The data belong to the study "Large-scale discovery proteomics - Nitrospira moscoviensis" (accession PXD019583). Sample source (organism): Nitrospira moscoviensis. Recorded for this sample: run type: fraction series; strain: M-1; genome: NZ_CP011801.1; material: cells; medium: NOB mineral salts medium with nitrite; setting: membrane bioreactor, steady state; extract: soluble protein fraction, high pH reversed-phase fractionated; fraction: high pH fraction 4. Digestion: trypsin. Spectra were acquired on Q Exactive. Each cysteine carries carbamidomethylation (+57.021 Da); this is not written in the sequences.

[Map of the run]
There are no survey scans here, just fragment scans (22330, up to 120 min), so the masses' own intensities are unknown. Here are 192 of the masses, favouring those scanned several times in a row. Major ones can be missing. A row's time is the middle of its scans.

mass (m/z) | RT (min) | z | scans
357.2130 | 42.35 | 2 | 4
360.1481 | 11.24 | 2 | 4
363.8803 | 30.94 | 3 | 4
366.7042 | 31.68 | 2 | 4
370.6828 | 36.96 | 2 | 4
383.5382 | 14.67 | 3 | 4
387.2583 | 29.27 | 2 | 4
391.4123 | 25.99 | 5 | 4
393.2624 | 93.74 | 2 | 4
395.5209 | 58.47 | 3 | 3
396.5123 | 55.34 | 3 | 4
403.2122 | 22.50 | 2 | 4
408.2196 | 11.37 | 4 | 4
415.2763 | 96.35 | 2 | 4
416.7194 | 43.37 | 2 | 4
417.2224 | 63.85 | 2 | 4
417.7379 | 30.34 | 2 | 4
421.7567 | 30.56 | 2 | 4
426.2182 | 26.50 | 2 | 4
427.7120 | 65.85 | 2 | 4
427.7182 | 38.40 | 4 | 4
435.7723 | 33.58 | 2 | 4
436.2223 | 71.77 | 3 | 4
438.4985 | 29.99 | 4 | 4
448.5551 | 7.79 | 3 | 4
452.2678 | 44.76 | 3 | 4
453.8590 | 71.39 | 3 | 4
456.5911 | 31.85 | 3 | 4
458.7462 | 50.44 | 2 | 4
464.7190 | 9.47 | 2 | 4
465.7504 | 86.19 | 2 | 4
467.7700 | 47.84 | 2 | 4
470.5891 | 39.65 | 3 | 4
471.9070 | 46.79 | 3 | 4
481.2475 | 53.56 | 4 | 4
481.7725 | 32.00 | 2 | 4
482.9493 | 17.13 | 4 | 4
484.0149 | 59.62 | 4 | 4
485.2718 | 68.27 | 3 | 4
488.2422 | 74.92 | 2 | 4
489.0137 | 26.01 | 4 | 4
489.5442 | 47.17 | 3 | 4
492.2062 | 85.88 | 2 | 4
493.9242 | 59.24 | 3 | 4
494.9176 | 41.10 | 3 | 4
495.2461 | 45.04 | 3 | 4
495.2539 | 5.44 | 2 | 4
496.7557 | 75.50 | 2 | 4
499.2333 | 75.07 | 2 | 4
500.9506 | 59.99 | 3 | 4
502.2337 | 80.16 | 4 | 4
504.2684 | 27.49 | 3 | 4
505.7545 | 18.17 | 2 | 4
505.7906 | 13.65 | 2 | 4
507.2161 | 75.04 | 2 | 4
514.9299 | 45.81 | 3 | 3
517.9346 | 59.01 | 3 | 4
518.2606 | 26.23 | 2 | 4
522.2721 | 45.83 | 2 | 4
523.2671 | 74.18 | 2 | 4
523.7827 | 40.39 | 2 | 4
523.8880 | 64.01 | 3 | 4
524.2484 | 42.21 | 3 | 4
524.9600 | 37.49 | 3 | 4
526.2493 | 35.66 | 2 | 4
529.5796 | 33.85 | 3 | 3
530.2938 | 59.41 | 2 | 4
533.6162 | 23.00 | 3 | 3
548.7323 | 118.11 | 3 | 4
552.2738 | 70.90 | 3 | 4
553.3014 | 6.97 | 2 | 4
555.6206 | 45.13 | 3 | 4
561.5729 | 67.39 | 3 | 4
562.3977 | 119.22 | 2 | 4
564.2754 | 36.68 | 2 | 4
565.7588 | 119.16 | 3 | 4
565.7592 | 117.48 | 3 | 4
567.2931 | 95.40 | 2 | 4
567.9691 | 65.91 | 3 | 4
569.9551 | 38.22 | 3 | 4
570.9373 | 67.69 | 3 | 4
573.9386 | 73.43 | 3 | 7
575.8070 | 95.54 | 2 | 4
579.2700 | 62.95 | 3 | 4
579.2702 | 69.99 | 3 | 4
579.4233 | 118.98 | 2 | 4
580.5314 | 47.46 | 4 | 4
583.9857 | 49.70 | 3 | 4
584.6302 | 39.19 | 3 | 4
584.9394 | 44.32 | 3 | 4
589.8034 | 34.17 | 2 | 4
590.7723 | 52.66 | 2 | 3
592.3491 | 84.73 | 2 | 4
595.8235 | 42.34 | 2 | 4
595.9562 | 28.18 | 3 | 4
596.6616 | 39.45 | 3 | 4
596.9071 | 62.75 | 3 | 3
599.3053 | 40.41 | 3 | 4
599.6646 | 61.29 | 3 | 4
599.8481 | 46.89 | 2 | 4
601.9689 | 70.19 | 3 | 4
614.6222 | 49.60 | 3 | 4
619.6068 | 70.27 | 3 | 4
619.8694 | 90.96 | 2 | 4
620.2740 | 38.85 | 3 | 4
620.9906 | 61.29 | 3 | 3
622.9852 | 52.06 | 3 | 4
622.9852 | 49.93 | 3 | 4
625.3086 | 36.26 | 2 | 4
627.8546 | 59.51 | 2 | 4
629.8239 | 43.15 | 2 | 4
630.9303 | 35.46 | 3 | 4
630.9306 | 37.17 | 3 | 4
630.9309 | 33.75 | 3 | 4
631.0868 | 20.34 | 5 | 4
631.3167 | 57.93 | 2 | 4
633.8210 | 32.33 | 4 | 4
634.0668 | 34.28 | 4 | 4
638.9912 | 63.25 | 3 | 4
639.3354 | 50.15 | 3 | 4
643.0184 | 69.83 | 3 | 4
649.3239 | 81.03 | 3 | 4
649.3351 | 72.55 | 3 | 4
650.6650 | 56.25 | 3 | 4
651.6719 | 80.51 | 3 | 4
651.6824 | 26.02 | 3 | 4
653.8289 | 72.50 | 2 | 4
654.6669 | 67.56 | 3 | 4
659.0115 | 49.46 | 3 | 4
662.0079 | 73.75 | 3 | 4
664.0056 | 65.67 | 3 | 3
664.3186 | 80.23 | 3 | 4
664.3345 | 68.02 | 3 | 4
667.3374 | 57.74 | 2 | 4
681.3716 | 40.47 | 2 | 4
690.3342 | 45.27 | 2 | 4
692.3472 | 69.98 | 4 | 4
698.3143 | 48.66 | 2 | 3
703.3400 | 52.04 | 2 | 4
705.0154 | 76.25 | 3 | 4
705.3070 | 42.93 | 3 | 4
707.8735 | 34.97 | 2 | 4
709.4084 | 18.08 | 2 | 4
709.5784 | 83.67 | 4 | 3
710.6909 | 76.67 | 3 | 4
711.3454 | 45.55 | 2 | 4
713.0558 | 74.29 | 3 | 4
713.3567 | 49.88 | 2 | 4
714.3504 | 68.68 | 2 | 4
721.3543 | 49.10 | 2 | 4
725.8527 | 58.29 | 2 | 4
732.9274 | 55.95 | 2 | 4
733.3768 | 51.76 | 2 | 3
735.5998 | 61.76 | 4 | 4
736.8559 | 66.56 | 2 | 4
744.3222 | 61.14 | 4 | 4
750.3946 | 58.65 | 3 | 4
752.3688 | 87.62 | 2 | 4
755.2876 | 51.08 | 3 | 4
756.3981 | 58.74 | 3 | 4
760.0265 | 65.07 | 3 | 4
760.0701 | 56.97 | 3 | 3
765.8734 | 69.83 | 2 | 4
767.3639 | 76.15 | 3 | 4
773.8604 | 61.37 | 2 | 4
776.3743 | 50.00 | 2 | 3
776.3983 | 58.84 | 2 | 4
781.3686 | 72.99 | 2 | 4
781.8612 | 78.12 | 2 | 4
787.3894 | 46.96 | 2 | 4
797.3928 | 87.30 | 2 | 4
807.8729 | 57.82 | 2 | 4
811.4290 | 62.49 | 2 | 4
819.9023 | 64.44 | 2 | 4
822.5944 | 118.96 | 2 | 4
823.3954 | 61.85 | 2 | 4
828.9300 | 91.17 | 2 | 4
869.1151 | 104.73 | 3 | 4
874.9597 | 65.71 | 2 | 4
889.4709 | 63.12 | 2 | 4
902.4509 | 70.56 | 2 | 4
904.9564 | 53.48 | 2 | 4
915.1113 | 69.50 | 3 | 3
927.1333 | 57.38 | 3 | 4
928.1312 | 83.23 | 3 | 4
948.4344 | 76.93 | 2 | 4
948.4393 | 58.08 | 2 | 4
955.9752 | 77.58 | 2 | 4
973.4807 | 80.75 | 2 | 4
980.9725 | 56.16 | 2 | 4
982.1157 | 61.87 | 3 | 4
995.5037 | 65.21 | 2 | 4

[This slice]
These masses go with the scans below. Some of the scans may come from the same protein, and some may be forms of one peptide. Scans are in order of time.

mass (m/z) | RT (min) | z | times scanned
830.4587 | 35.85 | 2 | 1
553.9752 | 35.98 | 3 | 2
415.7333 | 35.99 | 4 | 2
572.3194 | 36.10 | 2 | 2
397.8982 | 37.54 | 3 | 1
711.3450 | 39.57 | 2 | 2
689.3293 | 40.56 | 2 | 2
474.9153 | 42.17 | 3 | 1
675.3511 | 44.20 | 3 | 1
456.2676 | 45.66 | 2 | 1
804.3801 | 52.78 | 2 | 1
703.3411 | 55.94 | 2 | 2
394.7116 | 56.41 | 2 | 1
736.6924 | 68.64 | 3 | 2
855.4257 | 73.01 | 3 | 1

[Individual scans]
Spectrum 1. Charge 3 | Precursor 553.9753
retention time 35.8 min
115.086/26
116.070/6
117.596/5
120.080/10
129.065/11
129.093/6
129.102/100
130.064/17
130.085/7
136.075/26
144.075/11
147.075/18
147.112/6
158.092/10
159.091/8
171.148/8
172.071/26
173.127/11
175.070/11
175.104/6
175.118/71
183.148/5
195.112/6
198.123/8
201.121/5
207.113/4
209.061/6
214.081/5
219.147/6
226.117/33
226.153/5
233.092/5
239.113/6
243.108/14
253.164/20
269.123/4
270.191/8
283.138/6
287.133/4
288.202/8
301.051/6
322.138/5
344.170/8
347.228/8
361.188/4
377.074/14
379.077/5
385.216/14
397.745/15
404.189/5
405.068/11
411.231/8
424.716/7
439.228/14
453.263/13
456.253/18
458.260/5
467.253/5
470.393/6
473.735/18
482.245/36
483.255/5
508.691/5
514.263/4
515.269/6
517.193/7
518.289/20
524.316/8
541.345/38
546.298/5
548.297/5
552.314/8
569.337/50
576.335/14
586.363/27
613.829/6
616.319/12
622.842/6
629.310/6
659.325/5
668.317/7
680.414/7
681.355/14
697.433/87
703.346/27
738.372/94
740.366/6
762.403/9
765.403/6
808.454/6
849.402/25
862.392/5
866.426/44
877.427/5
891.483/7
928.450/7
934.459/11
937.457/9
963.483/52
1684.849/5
Ranking: {"LRDALKPQGYTLER": "secure"}
Source protein: Response regulatory domain-containing protein (NITMOv2_0945, A0A0K2G929)
Fragment assignments: 136.075 = immonium Y | 158.092 = y1-NH3 | 175.118 = y1 | 198.123 = int PQ-CO | 226.117 = int PQ | 226.153 = int KP | 253.164 = b2-NH3 | 270.191 = b2 | 283.138 = int PQG | 287.133 = y2-NH3 | 322.138 = int GYT | 385.216 = b3 | 397.745 = b7^2+ | 411.231 = int KPQG | 424.716 = y7-H2O^2+ | 439.228 = b4-NH3 | 453.263 = b8-NH3^2+ | 456.253 = b4 | 473.735 = y8-NH3^2+ | 482.245 = y8^2+ | 518.289 = y4 | 541.345 = a5 | 546.298 = y9^2+ | 548.297 = precursor-NH3^3+ | 552.314 = b5-NH3 | 569.337 = b5 | 613.829 = b11-NH3^2+ | 681.355 = y5 | 697.433 = b6 | 738.372 = y6 | 765.403 = y13-NH3^2+ | 849.402 = y7-NH3 | 866.426 = y7 | 963.483 = y8

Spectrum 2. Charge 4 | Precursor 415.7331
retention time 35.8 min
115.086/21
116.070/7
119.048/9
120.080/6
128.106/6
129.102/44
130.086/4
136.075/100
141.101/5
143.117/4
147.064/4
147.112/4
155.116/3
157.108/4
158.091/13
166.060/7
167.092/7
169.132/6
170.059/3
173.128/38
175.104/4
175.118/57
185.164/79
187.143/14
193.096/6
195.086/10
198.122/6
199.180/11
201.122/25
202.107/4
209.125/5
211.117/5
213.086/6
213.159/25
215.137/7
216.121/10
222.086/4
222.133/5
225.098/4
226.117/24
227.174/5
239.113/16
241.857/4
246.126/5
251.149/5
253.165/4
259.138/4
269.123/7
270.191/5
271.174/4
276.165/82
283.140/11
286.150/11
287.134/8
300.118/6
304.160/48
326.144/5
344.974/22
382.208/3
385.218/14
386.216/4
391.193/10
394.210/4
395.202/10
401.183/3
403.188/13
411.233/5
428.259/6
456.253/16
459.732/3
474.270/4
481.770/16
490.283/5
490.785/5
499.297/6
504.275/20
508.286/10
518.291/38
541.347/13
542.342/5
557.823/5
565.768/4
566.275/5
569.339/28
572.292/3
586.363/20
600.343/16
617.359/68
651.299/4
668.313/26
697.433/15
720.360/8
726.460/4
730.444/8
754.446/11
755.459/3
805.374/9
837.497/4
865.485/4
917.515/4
Same neutral mass as scan 1, at another charge and at about the same time. The peaks in common include that scan's b2, b3, b4, b5, b6, y1 and y4.
Ranking: {"LRDALKPQGYTLER": "secure"}
Source protein: Response regulatory domain-containing protein (NITMOv2_0945, A0A0K2G929)
Fragment assignments: 136.075 = immonium Y | 157.108 = y1-H2O | 158.091 = y1-NH3 | 175.118 = y1 | 209.125 = y3^2+ | 253.165 = b2-NH3 | 270.191 = b2 | 276.165 = b5-H2O^2+ | 283.140 = int PQG | 286.150 = y2-H2O | 287.134 = y2-NH3 | 304.160 = y2 | 385.218 = b3 | 411.233 = precursor-H2O^4+ | 428.259 = a4 | 456.253 = b4 | 481.770 = b9-NH3^2+ | 490.283 = b9^2+ | 490.785 = b9^2+ 13C | 518.291 = y4 | 569.339 = b5 | 697.433 = b6 | 720.360 = y6-H2O
Likely interfering peptide: TVTHSPDLHCLGYR [z=4] - 201.122 = b2 | 395.202 = y3 | 508.286 = y4 | 668.313 = y5 | 805.374 = y6

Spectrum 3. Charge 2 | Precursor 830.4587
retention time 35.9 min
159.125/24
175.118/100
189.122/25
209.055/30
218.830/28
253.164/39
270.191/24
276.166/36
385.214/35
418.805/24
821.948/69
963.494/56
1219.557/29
The same neutral mass as scan 2, in a different charge state and at about the same time. The peaks in common include scan 2's b2, b3 and y1.
Ranking: {"LRDALKPQGYTLER": "probable"}
Source protein: Response regulatory domain-containing protein (NITMOv2_0945, A0A0K2G929)
Fragment assignments: 175.118 = y1 | 253.164 = b2-NH3 | 270.191 = b2 | 385.214 = b3 | 821.948 = precursor-NH3^2+ | 963.494 = y8

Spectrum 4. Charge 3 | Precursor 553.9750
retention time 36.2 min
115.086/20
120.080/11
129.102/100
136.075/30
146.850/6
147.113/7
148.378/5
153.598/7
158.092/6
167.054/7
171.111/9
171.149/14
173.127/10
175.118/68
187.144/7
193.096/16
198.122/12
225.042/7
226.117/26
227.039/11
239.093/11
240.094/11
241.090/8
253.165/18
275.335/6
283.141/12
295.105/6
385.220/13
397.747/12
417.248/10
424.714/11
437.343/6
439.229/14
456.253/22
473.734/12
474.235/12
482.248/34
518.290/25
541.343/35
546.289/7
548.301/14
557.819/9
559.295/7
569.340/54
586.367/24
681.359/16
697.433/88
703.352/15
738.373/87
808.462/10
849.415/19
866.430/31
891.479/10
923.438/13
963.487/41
The same neutral mass as scan 2, in a different charge state and at about the same time. Recurring here: scan 2's b3, b4, b5, b6, y1 and y4.
Ranking: {"LRDALKPQGYTLER": "secure"}
Source protein: Response regulatory domain-containing protein (NITMOv2_0945, A0A0K2G929)
Fragment assignments: 136.075 = immonium Y | 158.092 = y1-NH3 | 175.118 = y1 | 198.122 = int PQ-CO | 226.117 = int PQ | 253.165 = b2-NH3 | 283.141 = int PQG | 385.220 = b3 | 397.747 = b7^2+ | 417.248 = y3 | 424.714 = y7-H2O^2+ | 439.229 = b4-NH3 | 456.253 = b4 | 473.734 = y8-NH3^2+ | 474.235 = y8-NH3^2+ 13C | 482.248 = y8^2+ | 518.290 = y4 | 541.343 = a5 | 546.289 = y9^2+ | 548.301 = precursor-NH3^3+ | 569.340 = b5 | 681.359 = y5 | 697.433 = b6 | 738.373 = y6 | 849.415 = y7-NH3 | 866.430 = y7 | 963.487 = y8

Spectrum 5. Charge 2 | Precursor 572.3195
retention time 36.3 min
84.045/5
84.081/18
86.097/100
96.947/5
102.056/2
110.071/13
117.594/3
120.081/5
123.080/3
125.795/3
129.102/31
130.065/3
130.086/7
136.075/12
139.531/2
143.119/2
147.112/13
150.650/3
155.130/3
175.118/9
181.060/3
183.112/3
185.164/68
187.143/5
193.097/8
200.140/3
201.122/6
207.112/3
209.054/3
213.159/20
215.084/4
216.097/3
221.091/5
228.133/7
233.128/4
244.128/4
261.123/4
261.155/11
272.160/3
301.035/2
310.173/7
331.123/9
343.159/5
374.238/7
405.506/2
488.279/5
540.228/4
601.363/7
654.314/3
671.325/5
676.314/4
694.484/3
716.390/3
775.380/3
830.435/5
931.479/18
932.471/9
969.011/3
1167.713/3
Ranking: {"IVTNDLNLNK": "secure"}
Source protein: TRAM domain-containing protein (NITMOv2_3471, A0A0K2GFY0)
Fragment assignments: 84.081 = immonium K-NH3 | 86.097 = immonium L/I | 129.102 = y1-H2O | 130.086 = y1-NH3 | 147.112 = y1 | 183.112 = int VT-H2O | 185.164 = a2 | 200.140 = int LN-CO | 201.122 = int VT | 213.159 = b2 | 216.097 = int TN | 228.133 = int LN | 244.128 = y2-NH3 | 261.155 = y2 | 331.123 = int TND | 343.159 = int NDL | 374.238 = y3 | 488.279 = y4 | 601.363 = y5 | 716.390 = y6 | 830.435 = y7 | 931.479 = y8

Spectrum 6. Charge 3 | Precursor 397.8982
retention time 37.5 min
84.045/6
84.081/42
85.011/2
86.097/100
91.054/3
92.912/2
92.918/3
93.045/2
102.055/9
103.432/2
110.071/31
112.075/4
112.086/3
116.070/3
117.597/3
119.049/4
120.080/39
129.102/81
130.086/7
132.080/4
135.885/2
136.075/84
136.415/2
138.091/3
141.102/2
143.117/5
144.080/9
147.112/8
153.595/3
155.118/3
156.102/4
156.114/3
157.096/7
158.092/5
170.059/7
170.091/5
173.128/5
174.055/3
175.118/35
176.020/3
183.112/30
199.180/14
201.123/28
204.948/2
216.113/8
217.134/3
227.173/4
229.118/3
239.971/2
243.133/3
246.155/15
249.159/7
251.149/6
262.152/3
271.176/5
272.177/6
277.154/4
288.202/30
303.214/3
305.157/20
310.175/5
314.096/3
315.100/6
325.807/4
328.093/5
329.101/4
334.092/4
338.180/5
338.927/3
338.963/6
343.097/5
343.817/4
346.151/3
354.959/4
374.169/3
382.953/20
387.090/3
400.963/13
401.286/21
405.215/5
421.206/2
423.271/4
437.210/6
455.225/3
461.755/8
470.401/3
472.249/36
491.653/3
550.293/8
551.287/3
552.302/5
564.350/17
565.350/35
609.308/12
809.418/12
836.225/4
Ranking: {"GVILSIHPEAR": "secure"}
Source protein: Adenosyl-chloride synthase (NITMOv2_3319, A0A0K2GGF8)
Fragment assignments: 84.045 = immonium E-H2O | 86.097 = immonium L/I | 102.055 = immonium E | 110.071 = immonium H | 112.086 = immonium R-NH3 | 129.102 = a2 | 157.096 = b2 | 158.092 = y1-NH3 | 175.118 = y1 | 246.155 = y2 | 305.157 = y5^2+ | 338.180 = int SIH | 405.215 = y7^2+ | 455.225 = y4-NH3 | 461.755 = y8^2+ | 472.249 = y4 | 609.308 = y5 | 809.418 = y7

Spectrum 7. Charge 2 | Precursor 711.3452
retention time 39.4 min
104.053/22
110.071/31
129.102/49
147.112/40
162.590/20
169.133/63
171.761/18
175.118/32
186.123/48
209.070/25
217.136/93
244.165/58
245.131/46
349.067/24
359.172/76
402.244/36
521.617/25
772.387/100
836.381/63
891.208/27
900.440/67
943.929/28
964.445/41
Ranking: {"LMNVQGM[+15.9949]TEGGLR": "secure"}
Source protein: FeS cluster assembly protein (iscA, A0A0K2GJ83)
Fragment assignments: 104.053 = immonium M | 175.118 = y1 | 217.136 = a2 | 245.131 = b2 | 359.172 = b3 | 402.244 = y4 | 772.387 = y8-CH4SO | 836.381 = y8 | 964.445 = y9

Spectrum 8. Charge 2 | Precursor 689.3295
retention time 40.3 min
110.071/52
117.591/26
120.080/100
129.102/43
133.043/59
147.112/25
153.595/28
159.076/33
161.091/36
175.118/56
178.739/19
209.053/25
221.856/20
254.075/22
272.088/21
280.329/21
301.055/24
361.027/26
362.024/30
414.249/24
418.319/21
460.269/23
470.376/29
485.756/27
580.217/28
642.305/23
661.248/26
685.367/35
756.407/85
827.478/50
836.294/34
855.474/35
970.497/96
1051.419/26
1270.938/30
Ranking: {"FGVRPGAAVDCSAA": "probable"}
Source protein: Adenosyl-chloride synthase (NITMOv2_3319, A0A0K2GGF8)
Fragment assignments: 120.080 = immonium F | 133.043 = immonium C(cam) | 161.091 = y2 | 460.269 = b4 | 485.756 = b10^2+ | 685.367 = b7 | 756.407 = b8 | 827.478 = a9 | 855.474 = b9 | 970.497 = b10

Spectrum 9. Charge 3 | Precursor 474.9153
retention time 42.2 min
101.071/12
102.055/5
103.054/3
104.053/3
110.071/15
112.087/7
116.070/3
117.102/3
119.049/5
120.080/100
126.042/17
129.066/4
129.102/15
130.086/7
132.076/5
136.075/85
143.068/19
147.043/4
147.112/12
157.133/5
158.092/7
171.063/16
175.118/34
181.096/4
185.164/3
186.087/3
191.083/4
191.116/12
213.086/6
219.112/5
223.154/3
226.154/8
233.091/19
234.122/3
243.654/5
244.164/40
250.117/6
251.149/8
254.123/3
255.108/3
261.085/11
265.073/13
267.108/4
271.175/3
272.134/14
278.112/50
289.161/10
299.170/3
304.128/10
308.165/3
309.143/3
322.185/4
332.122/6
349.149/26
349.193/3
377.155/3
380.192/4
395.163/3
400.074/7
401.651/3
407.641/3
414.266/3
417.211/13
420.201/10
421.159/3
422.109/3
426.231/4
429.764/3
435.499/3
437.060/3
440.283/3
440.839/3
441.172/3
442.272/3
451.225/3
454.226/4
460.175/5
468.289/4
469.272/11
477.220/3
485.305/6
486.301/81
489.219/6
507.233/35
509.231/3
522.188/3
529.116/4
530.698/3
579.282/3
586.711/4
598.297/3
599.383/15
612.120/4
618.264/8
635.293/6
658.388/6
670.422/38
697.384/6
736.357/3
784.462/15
Ranking: {"FALHEQPDAGLPK": "secure"}
Source protein: TRAM domain-containing protein (NITMOv2_3471, A0A0K2GFY0)
Fragment assignments: 101.071 = immonium Q | 102.055 = immonium E | 110.071 = immonium H | 120.080 = immonium F | 129.102 = y1-H2O | 130.086 = y1-NH3 | 147.112 = y1 | 191.116 = a2 | 219.112 = b2 | 226.154 = y2-H2O | 244.164 = y2 | 322.185 = int ALH | 349.193 = y7^2+ | 377.155 = int HEQ-H2O | 380.192 = int LHE | 395.163 = int HEQ | 414.266 = y4 | 451.225 = int ALHE | 454.226 = int PDAGL | 485.305 = y5 | 598.297 = b5 | 697.384 = y7
Likely interfering peptide: YNALPTLR [z=2] - 175.118 = y1 | 278.112 = b2 | 349.149 = b3 | 486.301 = y4 | 599.383 = y5 | 670.422 = y6 | 784.462 = y7

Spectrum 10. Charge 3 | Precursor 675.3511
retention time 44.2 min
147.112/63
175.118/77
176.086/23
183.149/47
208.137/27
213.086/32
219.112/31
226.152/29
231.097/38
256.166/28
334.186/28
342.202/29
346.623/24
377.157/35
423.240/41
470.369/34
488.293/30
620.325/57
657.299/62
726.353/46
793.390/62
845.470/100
Compared with scan 9, the neutral mass is about 601.31 Da heavier. Shared peaks include scan 9's b2 and y1. Moved by the same mass: that scan's y2 to 845.470 (y8 here).
Ranking: {"FALHEQPDAGLPKGESSLK": "probable"}
Source protein: TRAM domain-containing protein (NITMOv2_3471, A0A0K2GFY0)
Fragment assignments: 147.112 = y1 | 219.112 = b2 | 423.240 = y8^2+ | 620.325 = y6 | 726.353 = b6 | 845.470 = y8

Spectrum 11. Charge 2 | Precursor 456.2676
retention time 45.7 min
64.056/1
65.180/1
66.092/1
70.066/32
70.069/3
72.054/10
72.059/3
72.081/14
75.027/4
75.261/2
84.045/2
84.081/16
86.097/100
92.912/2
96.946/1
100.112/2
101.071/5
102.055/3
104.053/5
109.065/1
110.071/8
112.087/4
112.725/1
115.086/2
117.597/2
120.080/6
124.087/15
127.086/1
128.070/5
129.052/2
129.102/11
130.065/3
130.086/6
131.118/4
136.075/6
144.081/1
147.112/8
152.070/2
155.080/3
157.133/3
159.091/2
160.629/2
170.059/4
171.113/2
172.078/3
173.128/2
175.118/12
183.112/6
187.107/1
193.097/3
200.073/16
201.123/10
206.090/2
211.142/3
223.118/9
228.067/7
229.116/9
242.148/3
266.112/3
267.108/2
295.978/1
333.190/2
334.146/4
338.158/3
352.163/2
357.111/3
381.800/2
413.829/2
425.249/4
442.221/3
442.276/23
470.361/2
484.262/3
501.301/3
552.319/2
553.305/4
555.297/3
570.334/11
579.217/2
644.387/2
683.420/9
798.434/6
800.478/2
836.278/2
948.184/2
Ranking: {"LDLQGPLR": "secure"}
Source protein: Adenosyl-chloride synthase (NITMOv2_3319, A0A0K2GGF8)
Fragment assignments: 70.066 = immonium P | 84.045 = immonium Q-NH3 | 86.097 = immonium L/I | 101.071 = immonium Q | 112.087 = immonium R-NH3 | 127.086 = int GP-CO | 155.080 = int GP | 175.118 = y1 | 201.123 = a2 | 211.142 = int PL | 229.116 = b2 | 242.148 = int LQ | 425.249 = y4-NH3 | 442.276 = y4 | 553.305 = y5-NH3 | 570.334 = y5 | 683.420 = y6 | 798.434 = y7

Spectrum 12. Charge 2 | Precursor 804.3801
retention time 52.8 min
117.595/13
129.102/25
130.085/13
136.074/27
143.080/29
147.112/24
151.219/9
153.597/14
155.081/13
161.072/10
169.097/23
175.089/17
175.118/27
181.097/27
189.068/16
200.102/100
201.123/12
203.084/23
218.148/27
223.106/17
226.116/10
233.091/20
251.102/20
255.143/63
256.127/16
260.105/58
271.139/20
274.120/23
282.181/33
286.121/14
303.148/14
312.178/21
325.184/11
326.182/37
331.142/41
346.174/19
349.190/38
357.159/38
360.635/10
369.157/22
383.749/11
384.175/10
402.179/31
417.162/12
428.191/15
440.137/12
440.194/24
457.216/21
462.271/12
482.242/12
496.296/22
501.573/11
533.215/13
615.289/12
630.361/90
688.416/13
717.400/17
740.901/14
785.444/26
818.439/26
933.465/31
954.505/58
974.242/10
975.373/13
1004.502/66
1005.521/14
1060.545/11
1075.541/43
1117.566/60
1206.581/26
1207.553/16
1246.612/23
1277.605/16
Ranking: {"AAGMAMAADTSPAIMAK": "secure"}
Source protein: Cytochrome c (NITMOv2_3980, A0A0K2GHM1)
Fragment assignments: 129.102 = y1-H2O | 130.085 = y1-NH3 | 143.080 = b2 | 147.112 = y1 | 200.102 = b3 | 201.123 = y2-NH3 | 218.148 = y2 | 256.127 = int SPA | 260.105 = int AGM | 274.120 = int AMA | 282.181 = int PAI | 303.148 = a4 | 331.142 = b4 | 349.190 = y3 | 402.179 = b5 | 462.271 = y4 | 533.215 = b6 | 630.361 = y6 | 717.400 = y7 | 818.439 = y8 | 933.465 = y9 | 1004.502 = y10 | 1075.541 = y11 | 1206.581 = y12 | 1277.605 = y13

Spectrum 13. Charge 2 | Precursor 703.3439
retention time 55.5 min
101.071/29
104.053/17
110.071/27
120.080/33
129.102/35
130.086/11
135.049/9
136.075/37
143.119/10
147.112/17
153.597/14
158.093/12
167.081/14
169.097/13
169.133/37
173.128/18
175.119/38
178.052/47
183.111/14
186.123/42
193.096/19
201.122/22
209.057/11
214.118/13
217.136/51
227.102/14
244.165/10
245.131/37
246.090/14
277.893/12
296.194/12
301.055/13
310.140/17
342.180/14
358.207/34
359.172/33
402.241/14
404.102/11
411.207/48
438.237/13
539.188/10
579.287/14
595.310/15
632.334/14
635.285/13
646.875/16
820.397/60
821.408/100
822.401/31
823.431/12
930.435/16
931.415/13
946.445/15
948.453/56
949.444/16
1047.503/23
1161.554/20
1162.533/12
Against scan 7, this peptide measures about 16.00 Da lighter. Shared peaks include that scan's b2, b3, y1 and y4. Shifted by that mass: scan 7's y8 to 820.397, y9 to 948.453.
Ranking: {"LMNVQGMTEGGLR": "secure"}
Source protein: FeS cluster assembly protein (iscA, A0A0K2GJ83)
Fragment assignments: 101.071 = immonium Q | 104.053 = immonium M | 158.093 = y1-NH3 | 175.119 = y1 | 217.136 = a2 | 245.131 = b2 | 359.172 = b3 | 402.241 = y4 | 632.334 = y6 | 820.397 = y8 | 930.435 = y9-H2O | 931.415 = y9-NH3 | 948.453 = y9 | 1161.554 = y11

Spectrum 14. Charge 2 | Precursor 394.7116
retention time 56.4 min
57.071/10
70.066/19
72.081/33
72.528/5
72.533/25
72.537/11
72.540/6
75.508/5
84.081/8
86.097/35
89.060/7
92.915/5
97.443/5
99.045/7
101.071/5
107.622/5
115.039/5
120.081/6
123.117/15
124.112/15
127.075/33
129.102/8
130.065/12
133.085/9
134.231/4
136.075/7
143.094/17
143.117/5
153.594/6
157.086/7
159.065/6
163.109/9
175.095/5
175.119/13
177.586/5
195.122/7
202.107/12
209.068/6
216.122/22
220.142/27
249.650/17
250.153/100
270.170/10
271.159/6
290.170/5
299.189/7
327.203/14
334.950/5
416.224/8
Ranking: no confident match

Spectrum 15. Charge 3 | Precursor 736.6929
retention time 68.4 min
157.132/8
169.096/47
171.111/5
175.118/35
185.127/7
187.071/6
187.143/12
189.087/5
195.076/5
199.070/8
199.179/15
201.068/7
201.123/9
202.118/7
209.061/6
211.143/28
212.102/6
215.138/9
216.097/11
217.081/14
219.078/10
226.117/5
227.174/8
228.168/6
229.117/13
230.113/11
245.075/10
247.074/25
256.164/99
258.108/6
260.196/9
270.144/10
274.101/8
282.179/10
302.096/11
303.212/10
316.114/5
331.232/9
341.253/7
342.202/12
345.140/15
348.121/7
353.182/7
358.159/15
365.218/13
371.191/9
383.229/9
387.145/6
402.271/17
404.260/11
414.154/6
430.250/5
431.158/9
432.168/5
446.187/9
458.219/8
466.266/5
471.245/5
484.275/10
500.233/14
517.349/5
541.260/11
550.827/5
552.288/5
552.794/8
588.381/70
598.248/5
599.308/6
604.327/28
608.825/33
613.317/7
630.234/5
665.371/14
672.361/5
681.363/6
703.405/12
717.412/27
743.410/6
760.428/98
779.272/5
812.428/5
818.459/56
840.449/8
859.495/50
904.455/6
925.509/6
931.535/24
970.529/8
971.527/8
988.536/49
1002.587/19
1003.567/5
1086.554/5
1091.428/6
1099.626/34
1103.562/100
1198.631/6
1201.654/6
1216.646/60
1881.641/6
Ranking: {"MDTTNTDTQTPAITLSDAALK": "secure"}
Source protein: FeS cluster assembly protein (iscA, A0A0K2GJ83)
Fragment assignments: 219.078 = a2 | 247.074 = b2 | 260.196 = y2 | 331.232 = y3 | 348.121 = b3 | 402.271 = y4 | 431.158 = b4-H2O | 604.327 = y6 | 717.412 = y7 | 779.272 = b7 | 818.459 = y8 | 931.535 = y9 | 1002.587 = y10 | 1091.428 = b10-H2O | 1099.626 = y11
Likely interfering peptide: AAILDEVGDALTKR [z=2] - 175.118 = y1 | 256.164 = b3 | 303.212 = y2 | 404.260 = y3 | 484.275 = b5 | 588.381 = y5 | 613.317 = b6 | 703.405 = y6 | 760.428 = y7 | 859.495 = y8 | 988.536 = y9 | 1103.562 = y10 | 1216.646 = y11

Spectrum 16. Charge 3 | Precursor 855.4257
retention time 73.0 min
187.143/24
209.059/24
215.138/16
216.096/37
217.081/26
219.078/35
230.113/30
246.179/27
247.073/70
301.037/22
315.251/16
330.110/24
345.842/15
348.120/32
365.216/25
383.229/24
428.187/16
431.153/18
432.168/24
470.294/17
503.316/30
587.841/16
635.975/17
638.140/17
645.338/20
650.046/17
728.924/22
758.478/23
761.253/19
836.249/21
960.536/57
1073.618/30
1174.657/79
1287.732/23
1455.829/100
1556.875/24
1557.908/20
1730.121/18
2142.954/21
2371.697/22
Compared with scan 15, the neutral mass is about 356.20 Da heavier. Shared peaks include scan 15's b2 and b3. Shifted by that mass: scan 15's y4 to 758.478 (y7 here), y6 to 960.536 (y9 here), y7 to 1073.618 (y10 here), y8 to 1174.657 (y11 here), y9 to 1287.732 (y12 here).
Ranking: {"MDTTNTDTQTPAITLSDAALKEVK": "probable"}
Source protein: FeS cluster assembly protein (iscA, A0A0K2GJ83)
Fragment assignments: 187.143 = int IT-CO | 215.138 = int IT | 216.096 = int TN | 217.081 = int DT | 219.078 = a2 | 230.113 = int TQ | 246.179 = y2 | 247.073 = b2 | 330.110 = b3-H2O | 348.120 = b3 | 383.229 = int TPAI | 431.153 = b4-H2O | 432.168 = int DTTN | 470.294 = int LKEV | 503.316 = y4 | 587.841 = y11^2+ | 758.478 = y7 | 960.536 = y9 | 1073.618 = y10 | 1174.657 = y11 | 1287.732 = y12 | 1455.829 = y14 | 1556.875 = y15

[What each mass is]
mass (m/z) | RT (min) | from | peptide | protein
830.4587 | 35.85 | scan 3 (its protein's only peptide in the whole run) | LRDALKPQGYTLER | Response regulatory domain-containing protein (A0A0K2G929) (rests on one peptide)
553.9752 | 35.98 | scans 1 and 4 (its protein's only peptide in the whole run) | LRDALKPQGYTLER | Response regulatory domain-containing protein (A0A0K2G929) (rests on one peptide)
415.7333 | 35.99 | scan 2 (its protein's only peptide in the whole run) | LRDALKPQGYTLER | Response regulatory domain-containing protein (A0A0K2G929) (rests on one peptide)
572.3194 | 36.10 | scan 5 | IVTNDLNLNK | TRAM domain-containing protein (A0A0K2GFY0)
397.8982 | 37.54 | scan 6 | GVILSIHPEAR | Adenosyl-chloride synthase (A0A0K2GGF8)
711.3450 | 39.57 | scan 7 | LMNVQGM[+15.9949]TEGGLR | iscA
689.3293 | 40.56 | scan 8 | FGVRPGAAVDCSAA | Adenosyl-chloride synthase (A0A0K2GGF8)
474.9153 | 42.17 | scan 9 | FALHEQPDAGLPK | TRAM domain-containing protein (A0A0K2GFY0)
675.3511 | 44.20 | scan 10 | FALHEQPDAGLPKGESSLK | TRAM domain-containing protein (A0A0K2GFY0)
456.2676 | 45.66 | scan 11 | LDLQGPLR | Adenosyl-chloride synthase (A0A0K2GGF8)
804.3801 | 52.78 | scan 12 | AAGMAMAADTSPAIMAK | Cytochrome c (A0A0K2GHM1)
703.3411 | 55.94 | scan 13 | LMNVQGMTEGGLR | iscA
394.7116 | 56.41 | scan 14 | unknown | -
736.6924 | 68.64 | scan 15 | MDTTNTDTQTPAITLSDAALK | iscA
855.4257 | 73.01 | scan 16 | MDTTNTDTQTPAITLSDAALKEVK | iscA

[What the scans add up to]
- Scans 5, 9 and 10: 3 peptides of TRAM domain-containing protein (NITMOv2_3471, A0A0K2GFY0). These scans cover residues 118-136 and 232-241 of its 341 residues.
- Scans 6, 8 and 11: 3 peptides of Adenosyl-chloride synthase (NITMOv2_3319, A0A0K2GGF8). These scans cover residues 26-36, 162-169 and 253-266 of its 266 residues.
- Scans 7, 13, 15 and 16: 3 peptides of FeS cluster assembly protein (iscA, A0A0K2GJ83). These scans cover residues 1-24 and 26-38 of its 118 residues.